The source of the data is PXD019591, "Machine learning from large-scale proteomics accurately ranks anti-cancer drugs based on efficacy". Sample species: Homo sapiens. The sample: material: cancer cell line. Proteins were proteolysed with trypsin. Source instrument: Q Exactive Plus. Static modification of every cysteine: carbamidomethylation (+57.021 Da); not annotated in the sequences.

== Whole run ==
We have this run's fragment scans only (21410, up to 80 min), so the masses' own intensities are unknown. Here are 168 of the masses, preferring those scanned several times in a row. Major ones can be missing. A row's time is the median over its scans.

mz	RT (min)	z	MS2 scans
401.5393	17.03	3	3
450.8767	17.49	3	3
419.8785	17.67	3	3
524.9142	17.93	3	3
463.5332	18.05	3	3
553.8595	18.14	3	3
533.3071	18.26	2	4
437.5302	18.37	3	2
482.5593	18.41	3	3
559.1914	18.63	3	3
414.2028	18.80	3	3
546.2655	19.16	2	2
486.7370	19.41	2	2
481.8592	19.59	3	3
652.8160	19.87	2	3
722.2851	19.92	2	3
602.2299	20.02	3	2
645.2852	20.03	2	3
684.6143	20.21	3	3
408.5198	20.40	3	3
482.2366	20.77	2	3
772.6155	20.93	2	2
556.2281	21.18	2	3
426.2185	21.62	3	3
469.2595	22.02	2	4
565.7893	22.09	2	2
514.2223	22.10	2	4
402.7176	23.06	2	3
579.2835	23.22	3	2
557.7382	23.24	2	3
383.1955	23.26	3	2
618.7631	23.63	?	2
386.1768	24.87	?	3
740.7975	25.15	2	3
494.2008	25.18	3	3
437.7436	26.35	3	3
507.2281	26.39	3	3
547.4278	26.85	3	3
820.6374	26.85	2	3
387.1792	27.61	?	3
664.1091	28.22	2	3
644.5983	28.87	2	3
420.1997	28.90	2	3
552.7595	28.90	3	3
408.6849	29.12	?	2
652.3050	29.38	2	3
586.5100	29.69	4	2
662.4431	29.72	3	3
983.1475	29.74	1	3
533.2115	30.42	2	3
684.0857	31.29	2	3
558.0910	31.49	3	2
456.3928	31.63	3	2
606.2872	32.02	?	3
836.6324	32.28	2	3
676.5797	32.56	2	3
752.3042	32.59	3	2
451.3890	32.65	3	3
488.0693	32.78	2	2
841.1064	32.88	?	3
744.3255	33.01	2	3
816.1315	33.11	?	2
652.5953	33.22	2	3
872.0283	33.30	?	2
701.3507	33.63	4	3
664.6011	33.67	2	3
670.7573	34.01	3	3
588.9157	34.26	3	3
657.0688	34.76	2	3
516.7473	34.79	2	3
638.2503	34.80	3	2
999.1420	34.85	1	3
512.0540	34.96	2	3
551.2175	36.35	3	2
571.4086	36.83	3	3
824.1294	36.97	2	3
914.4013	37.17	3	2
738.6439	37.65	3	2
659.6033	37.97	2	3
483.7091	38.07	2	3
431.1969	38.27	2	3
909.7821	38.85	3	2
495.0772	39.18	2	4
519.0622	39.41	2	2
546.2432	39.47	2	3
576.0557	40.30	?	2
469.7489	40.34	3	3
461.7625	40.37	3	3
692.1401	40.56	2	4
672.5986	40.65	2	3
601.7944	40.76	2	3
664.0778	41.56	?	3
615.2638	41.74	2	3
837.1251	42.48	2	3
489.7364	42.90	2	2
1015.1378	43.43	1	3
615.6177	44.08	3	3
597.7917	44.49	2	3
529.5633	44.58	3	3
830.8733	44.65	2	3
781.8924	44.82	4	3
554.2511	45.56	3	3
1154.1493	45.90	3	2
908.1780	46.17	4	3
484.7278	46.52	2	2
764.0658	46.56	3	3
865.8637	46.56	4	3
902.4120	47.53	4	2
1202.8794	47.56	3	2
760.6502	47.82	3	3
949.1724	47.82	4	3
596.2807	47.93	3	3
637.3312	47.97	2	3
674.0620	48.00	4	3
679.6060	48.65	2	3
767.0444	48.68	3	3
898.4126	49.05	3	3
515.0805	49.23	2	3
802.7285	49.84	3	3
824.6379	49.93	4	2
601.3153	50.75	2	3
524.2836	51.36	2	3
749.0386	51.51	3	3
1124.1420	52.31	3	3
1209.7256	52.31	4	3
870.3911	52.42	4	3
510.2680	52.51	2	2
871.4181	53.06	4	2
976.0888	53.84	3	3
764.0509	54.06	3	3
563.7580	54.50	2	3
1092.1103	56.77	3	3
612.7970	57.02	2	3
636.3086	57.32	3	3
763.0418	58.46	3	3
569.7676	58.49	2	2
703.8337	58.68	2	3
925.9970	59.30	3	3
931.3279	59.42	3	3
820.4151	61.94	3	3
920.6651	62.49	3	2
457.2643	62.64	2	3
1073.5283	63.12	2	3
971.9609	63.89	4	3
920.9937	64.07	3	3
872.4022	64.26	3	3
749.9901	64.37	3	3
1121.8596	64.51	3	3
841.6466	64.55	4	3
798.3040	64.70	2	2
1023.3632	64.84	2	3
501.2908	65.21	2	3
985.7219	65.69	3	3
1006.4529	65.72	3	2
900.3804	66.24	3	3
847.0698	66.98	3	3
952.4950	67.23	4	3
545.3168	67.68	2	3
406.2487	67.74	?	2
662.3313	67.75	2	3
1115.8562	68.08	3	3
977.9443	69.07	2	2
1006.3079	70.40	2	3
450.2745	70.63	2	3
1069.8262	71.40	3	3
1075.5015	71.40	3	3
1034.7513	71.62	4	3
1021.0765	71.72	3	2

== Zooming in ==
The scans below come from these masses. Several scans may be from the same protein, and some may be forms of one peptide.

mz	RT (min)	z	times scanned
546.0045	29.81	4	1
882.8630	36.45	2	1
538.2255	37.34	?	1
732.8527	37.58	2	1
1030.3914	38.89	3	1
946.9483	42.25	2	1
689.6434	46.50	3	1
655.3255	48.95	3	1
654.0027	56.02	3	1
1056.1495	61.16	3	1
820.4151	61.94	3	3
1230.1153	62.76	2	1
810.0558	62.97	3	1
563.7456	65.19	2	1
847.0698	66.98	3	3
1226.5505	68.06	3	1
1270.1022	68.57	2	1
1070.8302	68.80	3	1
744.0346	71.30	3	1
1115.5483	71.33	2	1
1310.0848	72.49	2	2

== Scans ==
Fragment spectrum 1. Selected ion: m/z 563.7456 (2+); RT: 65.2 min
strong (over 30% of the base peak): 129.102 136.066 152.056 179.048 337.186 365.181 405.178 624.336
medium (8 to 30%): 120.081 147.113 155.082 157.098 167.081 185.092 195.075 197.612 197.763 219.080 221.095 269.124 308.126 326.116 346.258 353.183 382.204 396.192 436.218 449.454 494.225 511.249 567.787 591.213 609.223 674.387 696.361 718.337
Possible identities:
1. QAS(+79.97)IELPSMA (0.99)
From: Lymphocyte-specific protein 1 (LSP1, P33241)
Peak identities: y2 = 221.095; y3 = 308.126; y4 = 405.178; b5 = 609.223; b3-H3PO4 = 269.124; b4-H3PO4 = 382.204; b5-H3PO4 = 511.249; b5-H2O = 591.213; b6-H3PO4 = 624.336

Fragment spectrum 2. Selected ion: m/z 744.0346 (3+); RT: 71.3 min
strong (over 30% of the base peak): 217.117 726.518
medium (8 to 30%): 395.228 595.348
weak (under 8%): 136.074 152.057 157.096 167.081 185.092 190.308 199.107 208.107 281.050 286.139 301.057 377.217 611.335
Possible identities:
1. TPSPLVLEGTIEQSS(+79.97)PPLSPT (0.55)
2. TPSPLVLEGTIEQS(+79.97)SPPLSPT (0.15)
3. TPSPLVLEGTIEQSSPPLS(+79.97)PT (0.10)
4. TPSPLVLEGT(+79.97)IEQSSPPLSPT (0.05)
From: Lymphocyte-specific protein 1 (LSP1, P33241)
Peak identities for the leading candidate: y2 = 217.117; y6 = 611.335; b2 = 199.107; b3 = 286.139; b6 = 595.348; int. PS-CO = 157.096; int. PS-H2O = 167.081; int. PS = 185.092; int. PSPL = 395.228

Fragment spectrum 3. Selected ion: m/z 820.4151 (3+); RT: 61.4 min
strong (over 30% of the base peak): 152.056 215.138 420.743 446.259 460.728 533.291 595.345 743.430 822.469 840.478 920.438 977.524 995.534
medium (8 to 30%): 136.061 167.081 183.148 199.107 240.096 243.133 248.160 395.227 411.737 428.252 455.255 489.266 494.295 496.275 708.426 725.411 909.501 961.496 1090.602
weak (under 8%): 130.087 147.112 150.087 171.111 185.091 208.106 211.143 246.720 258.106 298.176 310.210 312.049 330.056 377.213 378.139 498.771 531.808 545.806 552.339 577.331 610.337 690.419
Possible identities:
1. TPSPLVLEGTIEQSS(+79.97)PPLSPTTK (0.95)
From: Lymphocyte-specific protein 1 (LSP1, P33241)
Peak identities: y1 = 147.112; y2 = 248.160; y4 = 446.259; y5 = 533.291; y7 = 743.430; y8 = 840.478; y8²⁺ = 420.743; b2 = 199.107; b5 = 496.275; b6 = 595.345; b7 = 708.426; b10 = 995.534; y1-NH3 = 130.087; y4-H2O = 428.252; y7-H2O = 725.411; y8-H2O = 822.469; y8-H2O²⁺ = 411.737; y9-H3PO4 = 909.501; y9-H3PO4²⁺ = 455.255; y10-H3PO4²⁺ = 498.771; b6-H2O = 577.331; b7-H2O = 690.419; b10-H2O = 977.524; b11-H2O = 1090.602; a2 = 171.111; int. PS-H2O = 167.081; int. PL-CO = 183.148; int. PS = 185.091; int. PL = 211.143; int. TI = 215.138; int. EQ-H2O = 240.096; int. LE = 243.133; int. EQ = 258.106; int. SPL = 298.176; int. PLV = 310.210; int. PSPL = 395.227; int. PSPLV = 494.295; int. PLVLE = 552.339

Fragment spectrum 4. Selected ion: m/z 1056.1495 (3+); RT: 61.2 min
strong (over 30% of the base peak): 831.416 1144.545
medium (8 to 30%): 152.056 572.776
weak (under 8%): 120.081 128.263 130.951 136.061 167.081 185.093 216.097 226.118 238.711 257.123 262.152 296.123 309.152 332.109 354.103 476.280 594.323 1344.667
Possible identities:
1. ATT(+79.97)PQLTDVSEDLDQQSLPSEPEETLSR (0.65)
2. AT(+79.97)TPQLTDVSEDLDQQSLPSEPEETLSR (0.20)
From: Reticulophagy regulator 2 (RETREG2, Q8NC44)
Peak identities for the leading candidate: y2 = 262.152; y4 = 476.280; y7 = 831.416; y10 = 1144.545; y10²⁺ = 572.776; y12 = 1344.667; b3 = 354.103; b6-H3PO4 = 594.323; int. PS-H2O = 167.081; int. PS = 185.093; int. QS = 216.097; int. PQ = 226.118; int. QQ = 257.123; int. SED = 332.109

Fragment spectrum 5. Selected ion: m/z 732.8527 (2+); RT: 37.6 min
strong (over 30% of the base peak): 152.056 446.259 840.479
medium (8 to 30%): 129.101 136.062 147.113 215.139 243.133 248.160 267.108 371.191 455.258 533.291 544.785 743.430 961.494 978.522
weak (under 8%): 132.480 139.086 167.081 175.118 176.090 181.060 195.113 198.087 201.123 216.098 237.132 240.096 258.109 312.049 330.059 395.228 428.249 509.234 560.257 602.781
Against scan 3, the neutral mass is about 994.53 Da lighter. Recurring here: that scan's y1, y2, y4, y5, y7 and y8.
Possible identities:
1. IEQSS(+79.97)PPLSPTTK (0.90)
2. IEQS(+79.97)SPPLSPTTK (0.10)
From: Lymphocyte-specific protein 1 (LSP1, P33241)
Peak identities for the leading candidate: y1 = 147.113; y2 = 248.160; y4 = 446.259; y5 = 533.291; y7 = 743.430; y8 = 840.479; b2 = 243.133; b3 = 371.191; y1-H2O = 129.101; y4-H2O = 428.249; y9-H3PO4²⁺ = 455.258; y11-H2O²⁺ = 602.781; a2 = 215.139; int. PP = 195.113; int. QS-H2O = 198.087; int. LS = 201.123; int. QS = 216.098; int. EQ-H2O = 240.096; int. EQ = 258.109; int. PPLS = 395.228

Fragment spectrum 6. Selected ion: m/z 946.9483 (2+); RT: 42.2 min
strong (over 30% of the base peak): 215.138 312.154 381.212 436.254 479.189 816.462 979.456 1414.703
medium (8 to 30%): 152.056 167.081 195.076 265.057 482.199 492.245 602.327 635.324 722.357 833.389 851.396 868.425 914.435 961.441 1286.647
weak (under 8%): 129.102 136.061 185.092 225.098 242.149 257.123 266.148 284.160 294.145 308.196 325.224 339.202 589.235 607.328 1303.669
Possible identities:
1. LQQQHSEQPPLQPS(+79.97)PV (0.99)
From: Torsin-1A-interacting protein 1 (TOR1AIP1, Q5JTV8)
Peak identities: y2 = 215.138; y4 = 479.189; y8 = 914.435; b2 = 242.149; b5 = 635.324; b6 = 722.357; b7 = 851.396; b8 = 979.456; b11 = 1286.647; b12 = 1414.703; y3-H3PO4 = 284.160; y4-H3PO4 = 381.212; y5-H2O = 589.235; y8-H3PO4 = 816.462; b7-H2O = 833.389; b8-H2O = 961.441; a5 = 607.328; int. HS = 225.098; int. QQ = 257.123; int. PS(+79.97) = 265.057; int. PPL = 308.196; int. PLQ = 339.202; int. QPPL = 436.254; int. QHSE = 482.199

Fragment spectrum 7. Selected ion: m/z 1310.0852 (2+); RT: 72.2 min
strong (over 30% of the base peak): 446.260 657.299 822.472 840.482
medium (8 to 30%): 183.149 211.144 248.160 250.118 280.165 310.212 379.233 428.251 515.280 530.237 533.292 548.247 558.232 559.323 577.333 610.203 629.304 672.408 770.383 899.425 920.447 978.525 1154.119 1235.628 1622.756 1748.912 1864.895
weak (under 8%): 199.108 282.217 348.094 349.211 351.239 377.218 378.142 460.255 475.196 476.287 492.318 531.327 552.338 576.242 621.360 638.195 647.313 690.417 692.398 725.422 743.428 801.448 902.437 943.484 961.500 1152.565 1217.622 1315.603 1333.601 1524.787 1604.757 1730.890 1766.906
Against scan 3, this peptide measures about 159.93 Da heavier. Shared peaks include scan 3's y2, y4, y5, y7 and y8.
Possible identities:
1. T(+79.97)PS(+79.97)PLVLEGTIEQSS(+79.97)PPLSPTTK (0.55)
2. T(+79.97)PS(+79.97)PLVLEGTIEQS(+79.97)SPPLSPTTK (0.15)
3. T(+79.97)PS(+79.97)PLVLEGTIEQSSPPLS(+79.97)PTTK (0.10)
4. TPS(+79.97)PLVLEGTIEQSS(+79.97)PPLS(+79.97)PTTK (0.05)
From: Lymphocyte-specific protein 1 (LSP1, P33241)
Peak identities for the leading candidate: y2 = 248.160; y3 = 349.211; y4 = 446.260; y5 = 533.292; y7 = 743.428; y8 = 840.482; y15 = 1622.756; y17 = 1864.895; y4-H2O = 428.251; y5-H2O = 515.280; y7-H2O = 725.422; y8-H2O = 822.472; y12-H2O = 1333.601; y15-H3PO4 = 1524.787; y15-H2O = 1604.757; y17-H3PO4 = 1766.906; b3-H3PO4 = 348.094; b5-H3PO4 = 558.232; b5-H2O = 638.195; b6-H3PO4 = 657.299; b7-H3PO4 = 770.383; b8-H3PO4 = 899.425; int. PL-CO = 183.149; int. PT = 199.108; int. PL = 211.144; int. PLV = 310.212; int. S(+79.97)PL = 378.142; int. PS(+79.97)PL = 475.196; int. PLVLE = 552.338

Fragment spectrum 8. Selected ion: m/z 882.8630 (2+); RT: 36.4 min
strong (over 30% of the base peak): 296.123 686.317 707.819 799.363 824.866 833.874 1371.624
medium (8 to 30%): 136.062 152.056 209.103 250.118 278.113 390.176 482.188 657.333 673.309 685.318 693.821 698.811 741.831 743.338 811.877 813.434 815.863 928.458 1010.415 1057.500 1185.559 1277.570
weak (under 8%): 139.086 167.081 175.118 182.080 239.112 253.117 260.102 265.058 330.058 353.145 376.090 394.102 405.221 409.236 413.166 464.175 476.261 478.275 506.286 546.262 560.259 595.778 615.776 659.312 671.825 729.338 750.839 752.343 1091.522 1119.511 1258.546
Possible identities:
1. S(+79.97)PEGEQEDRPGLHAY (0.99)
From: Lymphocyte-specific protein 1 (LSP1, P33241)
Peak identities: y1 = 182.080; y2 = 253.117; y3 = 390.176; y6 = 657.333; y7 = 813.434; y8 = 928.458; y9 = 1057.500; y10 = 1185.559; y12 = 1371.624; y12²⁺ = 686.317; y13²⁺ = 750.839; y14²⁺ = 799.363; b2 = 265.058; b3 = 394.102; y13-H2O²⁺ = 741.831; b2-H3PO4 = 167.081; b3-H3PO4 = 296.123; b3-H2O = 376.090; b4-H3PO4 = 353.145; b5-H3PO4 = 482.188; b9-H3PO4 = 1010.415; b12-H3PO4 = 1277.570; b13-H3PO4²⁺ = 707.819; b14-H3PO4²⁺ = 743.338; p-H3PO4²⁺ = 833.874; int. HA = 209.103; int. PGLH = 405.221; int. PEGE = 413.166; int. PGLHA = 476.261

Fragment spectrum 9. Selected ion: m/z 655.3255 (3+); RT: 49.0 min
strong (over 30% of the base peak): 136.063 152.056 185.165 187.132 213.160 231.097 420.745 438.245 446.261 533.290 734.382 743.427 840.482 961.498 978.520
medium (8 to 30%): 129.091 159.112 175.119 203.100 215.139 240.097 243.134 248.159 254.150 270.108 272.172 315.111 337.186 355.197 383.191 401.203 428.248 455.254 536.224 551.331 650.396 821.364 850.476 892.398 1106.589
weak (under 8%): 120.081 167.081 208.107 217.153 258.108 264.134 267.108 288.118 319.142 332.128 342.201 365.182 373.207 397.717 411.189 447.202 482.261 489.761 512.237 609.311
Relative to scan 3, this peptide measures about 495.27 Da lighter. The peaks in common include that scan's y2, y4, y5, y7, y8 and y8²⁺. Moved by the same mass: scan 3's b7 to 213.160 (b2 here).
Possible identities:
1. VLEGTIEQSS(+79.97)PPLSPTTK (0.90)
2. VLEGTIEQS(+79.97)SPPLSPTTK (0.05)
From: Lymphocyte-specific protein 1 (LSP1, P33241)
Peak identities for the leading candidate: y2 = 248.159; y4 = 446.261; y5 = 533.290; y7 = 743.427; y8 = 840.482; y8²⁺ = 420.745; b2 = 213.160; b3 = 342.201; y4-H2O = 428.248; y9-H3PO4²⁺ = 455.254; y14-H3PO4²⁺ = 734.382; b5-H2O = 482.261; a2 = 185.165; int. EGT-H2O = 270.108; int. EGT = 288.118; int. LEGT = 401.203

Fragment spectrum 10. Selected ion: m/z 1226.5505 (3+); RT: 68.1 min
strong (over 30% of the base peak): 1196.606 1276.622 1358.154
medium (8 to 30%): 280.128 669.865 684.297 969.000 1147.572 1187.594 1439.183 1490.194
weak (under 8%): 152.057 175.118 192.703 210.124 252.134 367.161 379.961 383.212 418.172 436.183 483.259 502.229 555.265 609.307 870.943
Possible identities:
1. (+42.01)-AS(+79.97)PSSFTYYCPPSSSPVWSEPLYSLRPEHAR (0.65)
2. (+42.01)-ASPS(+79.97)SFTYYCPPSSSPVWSEPLYSLRPEHAR (0.15)
3. (+42.01)-ASPSS(+79.97)FTYYCPPSSSPVWSEPLYSLRPEHAR (0.05)
From: Protein farnesyltransferase subunit beta (FNTB, P49356)
Peak identities for the leading candidate: y1 = 175.118; y3 = 383.212; y5 = 609.307; y8²⁺ = 483.259; y11²⁺ = 669.865; y14²⁺ = 870.943; y16²⁺ = 969.000; y21²⁺ = 1196.606; y22²⁺ = 1276.622; y23²⁺ = 1358.154; y25²⁺ = 1490.194; y21-H2O²⁺ = 1187.594; b3-H3PO4 = 280.128; b4-H3PO4 = 367.161; int. VWSE = 502.229

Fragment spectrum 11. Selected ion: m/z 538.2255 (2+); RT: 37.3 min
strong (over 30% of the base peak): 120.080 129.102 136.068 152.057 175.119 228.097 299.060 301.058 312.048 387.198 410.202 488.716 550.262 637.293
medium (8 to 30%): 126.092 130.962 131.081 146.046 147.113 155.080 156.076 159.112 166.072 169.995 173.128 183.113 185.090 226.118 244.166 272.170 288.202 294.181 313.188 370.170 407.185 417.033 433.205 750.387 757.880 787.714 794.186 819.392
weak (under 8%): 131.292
Possible identities:
1. SAS(+79.97)LSYPDR (0.95)
From: Metal transporter CNNM4 (CNNM4, Q6P4Q7)
Peak identities: y1 = 175.119; y3 = 387.198; y4 = 550.262; y5 = 637.293; y3-NH3 = 370.170; y7-H3PO4 = 819.392; y7-H3PO4²⁺ = 410.202; b3-H3PO4 = 228.097; a2 = 131.081

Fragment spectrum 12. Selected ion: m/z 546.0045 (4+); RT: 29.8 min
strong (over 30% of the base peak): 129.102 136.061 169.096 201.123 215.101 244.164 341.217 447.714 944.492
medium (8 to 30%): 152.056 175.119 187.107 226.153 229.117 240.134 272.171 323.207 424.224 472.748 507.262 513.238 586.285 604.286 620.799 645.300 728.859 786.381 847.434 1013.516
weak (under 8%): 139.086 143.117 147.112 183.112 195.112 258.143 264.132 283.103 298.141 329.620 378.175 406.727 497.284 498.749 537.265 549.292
Possible identities:
1. VDLGQNGEEKS(+79.97)PPNASHPPK (0.90)
From: CapZ-interacting protein (RCSD1, Q6JBY9)
Peak identities: y1 = 147.112; y2 = 244.164; y3 = 341.217; y8 = 847.434; y8²⁺ = 424.224; y9 = 944.492; y9²⁺ = 472.748; b2 = 215.101; y1-H2O = 129.102; y2-H2O = 226.153; y3-H2O = 323.207; y10-H3PO4 = 1013.516; y10-H3PO4²⁺ = 507.262; y14-H3PO4²⁺ = 728.859; a2 = 187.107; int. PP = 195.112; int. DL-CO = 201.123; int. DL = 229.117; int. EK-H2O = 240.134; int. EK = 258.143

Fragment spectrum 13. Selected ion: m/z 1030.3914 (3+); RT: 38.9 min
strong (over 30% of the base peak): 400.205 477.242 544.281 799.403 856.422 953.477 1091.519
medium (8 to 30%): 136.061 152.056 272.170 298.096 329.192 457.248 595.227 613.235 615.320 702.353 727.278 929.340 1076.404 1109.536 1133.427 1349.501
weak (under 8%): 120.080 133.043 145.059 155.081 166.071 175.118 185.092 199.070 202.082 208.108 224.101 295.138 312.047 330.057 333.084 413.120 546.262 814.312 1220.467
Possible identities:
1. HCDSINSDFGSESGGCGDSS(+79.97)PGPSASQGPR (0.65)
2. HCDSINSDFGSESGGCGDS(+79.97)SPGPSASQGPR (0.30)
From: Serine/threonine-protein kinase Nek9 (NEK9, Q8TD19)
Peak identities for the leading candidate: y1 = 175.118; y2 = 272.170; y3 = 329.192; y4 = 457.248; y5 = 544.281; y6 = 615.320; y7 = 702.353; y8 = 799.403; y8²⁺ = 400.205; y9 = 856.422; y10 = 953.477; y10²⁺ = 477.242; b2 = 298.096; b3 = 413.120; b5 = 613.235; b6 = 727.278; b7 = 814.312; b8 = 929.340; b9 = 1076.404; b10 = 1133.427; b11 = 1220.467; b12 = 1349.501; y12-H3PO4 = 1109.536; b5-H2O = 595.227; int. GS = 145.059; int. PG = 155.081; int. PS = 185.092; int. NS = 202.082; int. CGD = 333.084; immonium F = 120.080; immonium C(cam) = 133.043

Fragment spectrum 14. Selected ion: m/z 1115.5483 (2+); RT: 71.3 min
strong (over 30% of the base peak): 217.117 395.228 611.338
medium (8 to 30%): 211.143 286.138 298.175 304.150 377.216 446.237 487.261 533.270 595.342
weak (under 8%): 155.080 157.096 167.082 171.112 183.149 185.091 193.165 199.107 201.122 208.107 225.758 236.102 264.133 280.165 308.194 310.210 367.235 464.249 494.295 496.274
Relative to scan 3, this peptide measures about 229.14 Da lighter. Recurring here: scan 3's b2, b5 and b6. Moved by the same mass: that scan's y4 to 217.117 (y2 here), y5 to 304.150 (y3 here), y8 to 611.338 (y6 here).
Possible identities:
1. TPSPLVLEGTIEQSS(+79.97)PPLSPT (0.65)
2. TPSPLVLEGTIEQS(+79.97)SPPLSPT (0.15)
3. TPSPLVLEGT(+79.97)IEQSSPPLSPT (0.05)
From: Lymphocyte-specific protein 1 (LSP1, P33241)
Peak identities for the leading candidate: y2 = 217.117; y3 = 304.150; y6 = 611.338; b2 = 199.107; b3 = 286.138; b5 = 496.274; b6 = 595.342; a2 = 171.112; int. PS-CO = 157.096; int. PS-H2O = 167.082; int. PL-CO = 183.149; int. PS = 185.091; int. LS = 201.122; int. PL = 211.143; int. SPL-H2O = 280.165; int. SPL = 298.175; int. PPL = 308.194; int. PLV = 310.210; int. PSPL = 395.228; int. PSPLV = 494.295

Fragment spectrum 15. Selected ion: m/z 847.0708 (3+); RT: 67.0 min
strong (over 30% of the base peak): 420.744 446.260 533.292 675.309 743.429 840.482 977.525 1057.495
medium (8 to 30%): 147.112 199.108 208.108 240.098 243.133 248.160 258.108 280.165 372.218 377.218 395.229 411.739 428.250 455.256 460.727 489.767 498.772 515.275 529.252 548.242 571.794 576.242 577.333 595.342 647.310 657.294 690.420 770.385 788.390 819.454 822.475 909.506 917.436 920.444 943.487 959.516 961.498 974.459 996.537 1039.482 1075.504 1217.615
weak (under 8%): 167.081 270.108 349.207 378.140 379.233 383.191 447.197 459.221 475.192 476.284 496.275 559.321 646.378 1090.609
Against scan 3, this peptide measures about 79.97 Da heavier. The peaks in common include scan 3's b2, y1, y2, y4, y5, y7, y8 and y8²⁺. Moved by the same mass: scan 3's b5 to 576.242, b6 to 675.309, b7 to 788.390, b10 to 1075.504.
Possible identities:
1. TPS(+79.97)PLVLEGTIEQSS(+79.97)PPLSPTTK (0.85)
2. T(+79.97)PSPLVLEGTIEQSS(+79.97)PPLSPTTK (0.10)
From: Lymphocyte-specific protein 1 (LSP1, P33241)
Peak identities for the leading candidate: y1 = 147.112; y2 = 248.160; y3 = 349.207; y4 = 446.260; y5 = 533.292; y6 = 646.378; y7 = 743.429; y7²⁺ = 372.218; y8 = 840.482; y8²⁺ = 420.744; b2 = 199.108; b5 = 576.242; b6 = 675.309; b7 = 788.390; b8 = 917.436; b9 = 974.459; b10 = 1075.504; y4-H2O = 428.250; y8-H2O = 822.475; y8-H2O²⁺ = 411.739; y9-H3PO4 = 909.506; y9-H3PO4²⁺ = 455.256; y10-H3PO4 = 996.537; y10-H3PO4²⁺ = 498.772; b6-H3PO4 = 577.333; b6-H2O = 657.294; b7-H3PO4 = 690.420; b7-H2O = 770.385; b8-H3PO4 = 819.454; b10-H3PO4 = 977.525; b10-H2O = 1057.495; b11-H3PO4 = 1090.609; int. EQ-H2O = 240.098; int. LE = 243.133; int. EQ = 258.108; int. S(+79.97)PL = 378.140; int. PPLS = 395.229; int. PS(+79.97)PL = 475.192; int. PLSPT = 496.275

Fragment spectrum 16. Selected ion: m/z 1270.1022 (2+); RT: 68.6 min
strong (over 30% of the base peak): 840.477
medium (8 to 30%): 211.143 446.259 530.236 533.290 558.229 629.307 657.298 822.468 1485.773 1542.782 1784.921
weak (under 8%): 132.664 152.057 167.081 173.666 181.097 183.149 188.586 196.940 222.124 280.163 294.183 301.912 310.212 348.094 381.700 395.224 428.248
The same neutral mass as scan 15, at another charge, but 2 min later. A modification may sit on another residue here, which would move the fragments between the two sites. The peaks in common include scan 15's y4, y5 and y8.
Possible identities:
1. T(+79.97)PS(+79.97)PLVLEGTIEQSSPPLSPTTK (0.90)
From: Lymphocyte-specific protein 1 (LSP1, P33241)
Peak identities: y4 = 446.259; y5 = 533.290; y8 = 840.477; y14 = 1485.773; y15 = 1542.782; y17 = 1784.921; y4-H2O = 428.248; y8-H2O = 822.468; b2-H3PO4 = 181.097; b3-H3PO4 = 348.094; b5-H3PO4 = 558.229; b6-H3PO4 = 657.298; int. PL-CO = 183.149; int. PL = 211.143; int. PLV = 310.212; int. SPPL = 395.224

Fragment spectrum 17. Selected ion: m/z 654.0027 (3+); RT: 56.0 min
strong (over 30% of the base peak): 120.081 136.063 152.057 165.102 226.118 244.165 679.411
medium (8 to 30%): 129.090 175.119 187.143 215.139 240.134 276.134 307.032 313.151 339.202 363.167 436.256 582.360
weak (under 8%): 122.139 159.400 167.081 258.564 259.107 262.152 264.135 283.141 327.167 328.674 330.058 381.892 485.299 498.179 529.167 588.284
Possible identities:
1. FQSPQIQATIS(+79.97)PPLQPK (0.75)
2. FQSPQIQAT(+79.97)ISPPLQPK (0.15)
From: ATP-dependent RNA helicase DHX29 (DHX29, Q7Z478)
Peak identities for the leading candidate: y2 = 244.165; y4 = 485.299; y5 = 582.360; y6 = 679.411; b2 = 276.134; b3 = 363.167; b5 = 588.284; b2-NH3 = 259.107; int. QSP = 313.151; int. PQI = 339.202; int. PPLQ = 436.256; immonium F = 120.081

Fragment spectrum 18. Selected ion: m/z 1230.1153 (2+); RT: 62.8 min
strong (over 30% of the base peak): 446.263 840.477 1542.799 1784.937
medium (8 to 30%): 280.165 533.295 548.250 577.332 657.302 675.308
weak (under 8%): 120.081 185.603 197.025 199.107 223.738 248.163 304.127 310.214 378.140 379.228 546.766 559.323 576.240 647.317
Same neutral mass as scan 3, at another charge. A modification may sit on another residue here, which would move the fragments between the two sites. Recurring here: that scan's b2, y2, y4, y5 and y8.
Possible identities:
1. TPS(+79.97)PLVLEGTIEQSSPPLSPTTK (0.85)
From: Lymphocyte-specific protein 1 (LSP1, P33241)
Peak identities: y2 = 248.163; y4 = 446.263; y5 = 533.295; y8 = 840.477; y15 = 1542.799; y17 = 1784.937; b2 = 199.107; b5 = 576.240; b6 = 675.308; b6-H3PO4 = 577.332; b6-H2O = 657.302; a5 = 548.250; a6 = 647.317; int. PLV = 310.214; int. S(+79.97)PL = 378.140

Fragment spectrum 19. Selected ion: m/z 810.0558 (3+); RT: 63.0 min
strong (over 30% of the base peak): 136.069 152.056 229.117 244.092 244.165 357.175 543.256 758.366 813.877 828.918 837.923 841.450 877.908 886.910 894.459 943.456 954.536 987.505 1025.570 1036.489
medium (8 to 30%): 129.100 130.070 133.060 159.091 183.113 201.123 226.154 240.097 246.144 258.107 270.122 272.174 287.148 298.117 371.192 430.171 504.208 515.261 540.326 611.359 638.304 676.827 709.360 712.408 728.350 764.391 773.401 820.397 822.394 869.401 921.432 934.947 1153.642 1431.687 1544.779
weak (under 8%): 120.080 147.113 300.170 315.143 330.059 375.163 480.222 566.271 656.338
Possible identities:
1. IDQWLEQYTQAIETAGRT(+79.97)PK (0.99)
From: Lymphocyte-specific protein 1 (LSP1, P33241)
Peak identities: y1 = 147.113; y2 = 244.165; y5 = 638.304; y12²⁺ = 676.827; y13²⁺ = 758.366; y14²⁺ = 822.394; y15²⁺ = 886.910; y16²⁺ = 943.456; y17²⁺ = 1036.489; b2 = 229.117; b3 = 357.175; b4 = 543.256; b5 = 656.338; y1-H2O = 129.100; y2-H2O = 226.154; y5-H3PO4 = 540.326; y6-H3PO4 = 611.359; y7-H3PO4 = 712.408; y8-H3PO4 = 841.450; y9-H3PO4 = 954.536; y10-H3PO4 = 1025.570; y11-H3PO4 = 1153.642; y14-H3PO4²⁺ = 773.401; y14-NH3²⁺ = 813.877; y15-H3PO4²⁺ = 837.923; y15-H2O²⁺ = 877.908; y16-H3PO4²⁺ = 894.459; y16-NH3²⁺ = 934.947; y17-H3PO4²⁺ = 987.505; a2 = 201.123; a4 = 515.261; int. EQ-H2O = 240.097; int. DQ = 244.092; int. EQ = 258.107; int. WL-CO = 272.174; int. QW-CO = 287.148; int. WL = 300.170; int. QW = 315.143; int. LEQ = 371.192; int. DQW = 430.171; immonium W = 159.091

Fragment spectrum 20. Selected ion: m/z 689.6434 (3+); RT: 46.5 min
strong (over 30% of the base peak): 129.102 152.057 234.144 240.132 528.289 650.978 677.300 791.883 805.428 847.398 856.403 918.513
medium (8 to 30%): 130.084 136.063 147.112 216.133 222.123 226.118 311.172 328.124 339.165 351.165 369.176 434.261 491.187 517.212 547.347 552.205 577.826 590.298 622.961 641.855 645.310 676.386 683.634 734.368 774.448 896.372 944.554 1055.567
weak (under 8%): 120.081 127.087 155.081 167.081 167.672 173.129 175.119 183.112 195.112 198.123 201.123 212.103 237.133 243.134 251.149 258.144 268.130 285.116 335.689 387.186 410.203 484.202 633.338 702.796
Possible identities:
1. EKEDS(+79.97)DEVHLEELSLSK (0.99)
From: Lymphocyte-specific protein 1 (LSP1, P33241)
Peak identities: y1 = 147.112; y2 = 234.144; y4 = 434.261; y5 = 547.347; y6 = 676.386; y7 = 805.428; y8 = 918.513; y9 = 1055.567; y9²⁺ = 528.289; y10²⁺ = 577.826; b2 = 258.144; b3 = 387.186; y1-H2O = 129.102; y2-H2O = 216.133; y11-H2O²⁺ = 633.338; y13-H3PO4²⁺ = 734.368; y14-H3PO4²⁺ = 791.883; y15-H3PO4²⁺ = 856.403; b2-H2O = 240.132; b3-H2O = 369.176; b4-H2O = 484.202; p-H2O³⁺ = 683.634; int. LS-CO = 173.129; int. LS-H2O = 183.112; int. LS = 201.123; int. VH = 237.133; int. LE = 243.134; int. HL = 251.149

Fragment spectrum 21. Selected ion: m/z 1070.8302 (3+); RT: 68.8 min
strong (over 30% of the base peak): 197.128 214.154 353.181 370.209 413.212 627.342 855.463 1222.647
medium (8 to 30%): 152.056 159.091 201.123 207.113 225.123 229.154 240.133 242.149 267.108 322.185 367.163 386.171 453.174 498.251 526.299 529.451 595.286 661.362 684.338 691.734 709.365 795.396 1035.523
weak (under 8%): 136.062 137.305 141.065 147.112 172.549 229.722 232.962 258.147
Possible identities:
1. QLQPAS(+79.97)ELWSSDGAAGLVGS(+79.97)LQEVTIHEK (0.35)
2. QLQPASELWSS(+79.97)DGAAGLVGS(+79.97)LQEVTIHEK (0.25)
3. QLQPASELWS(+79.97)SDGAAGLVGS(+79.97)LQEVTIHEK (0.25)
From: Anaphase-promoting complex subunit 1 (ANAPC1, Q9H1A4)
Peak identities for the leading candidate: y1 = 147.112; y3 = 413.212; y3²⁺ = 207.113; y4 = 526.299; y5 = 627.342; y7 = 855.463; y14²⁺ = 795.396; b2 = 242.149; b3 = 370.209; y2-H2O = 258.147; y11-H3PO4 = 1222.647; y12-H3PO4²⁺ = 661.362; b2-NH3 = 225.123; b3-NH3 = 353.181; b9-H3PO4 = 1035.523; a2 = 214.154; int. VT = 201.123; int. HE = 267.108; immonium W = 159.091

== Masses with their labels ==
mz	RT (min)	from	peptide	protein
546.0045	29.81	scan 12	VDLGQNGEEKS(+79.97)PPNASHPPK	RCSD1
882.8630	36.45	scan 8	S(+79.97)PEGEQEDRPGLHAY	LSP1
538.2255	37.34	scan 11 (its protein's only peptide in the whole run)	SAS(+79.97)LSYPDR	CNNM4 (rests on one peptide)
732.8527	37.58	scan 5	IEQSS(+79.97)PPLSPTTK (site uncertain)	LSP1
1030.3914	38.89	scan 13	HCDSINSDFGSESGGCGDSS(+79.97)PGPSASQGPR (site uncertain)	NEK9
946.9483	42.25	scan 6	LQQQHSEQPPLQPS(+79.97)PV	TOR1AIP1
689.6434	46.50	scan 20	EKEDS(+79.97)DEVHLEELSLSK	LSP1
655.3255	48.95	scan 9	VLEGTIEQSS(+79.97)PPLSPTTK (site uncertain)	LSP1
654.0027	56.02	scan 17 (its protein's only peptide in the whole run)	FQSPQIQATIS(+79.97)PPLQPK (site uncertain)	DHX29 (rests on one peptide)
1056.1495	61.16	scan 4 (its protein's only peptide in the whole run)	ATT(+79.97)PQLTDVSEDLDQQSLPSEPEETLSR (site uncertain)	RETREG2 (rests on one peptide)
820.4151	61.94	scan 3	TPSPLVLEGTIEQSS(+79.97)PPLSPTTK	LSP1
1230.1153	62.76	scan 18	TPS(+79.97)PLVLEGTIEQSSPPLSPTTK	LSP1
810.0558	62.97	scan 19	IDQWLEQYTQAIETAGRT(+79.97)PK	LSP1
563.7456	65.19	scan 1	QAS(+79.97)IELPSMA	LSP1
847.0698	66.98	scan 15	TPS(+79.97)PLVLEGTIEQSS(+79.97)PPLSPTTK (site uncertain)	LSP1
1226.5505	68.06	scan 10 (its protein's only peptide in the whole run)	(+42.01)-AS(+79.97)PSSFTYYCPPSSSPVWSEPLYSLRPEHAR (site uncertain)	FNTB (rests on one peptide)
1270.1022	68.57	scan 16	T(+79.97)PS(+79.97)PLVLEGTIEQSSPPLSPTTK	LSP1
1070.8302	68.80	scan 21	QLQPAS(+79.97)ELWSSDGAAGLVGS(+79.97)LQEVTIHEK (site uncertain)	ANAPC1
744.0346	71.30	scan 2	TPSPLVLEGTIEQSS(+79.97)PPLSPT (site uncertain)	LSP1
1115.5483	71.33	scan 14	TPSPLVLEGTIEQSS(+79.97)PPLSPT (site uncertain)	LSP1
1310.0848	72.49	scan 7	T(+79.97)PS(+79.97)PLVLEGTIEQSS(+79.97)PPLSPTTK (site uncertain)	LSP1

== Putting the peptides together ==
- Scans 1, 2, 3, 5, 7, 8, 9, 14, 15, 16, 18, 19 and 20: 8 peptides of Lymphocyte-specific protein 1 (LSP1, P33241). These scans cover residues 111-142, 175-197, 227-246 and 250-259 of its 339 residues.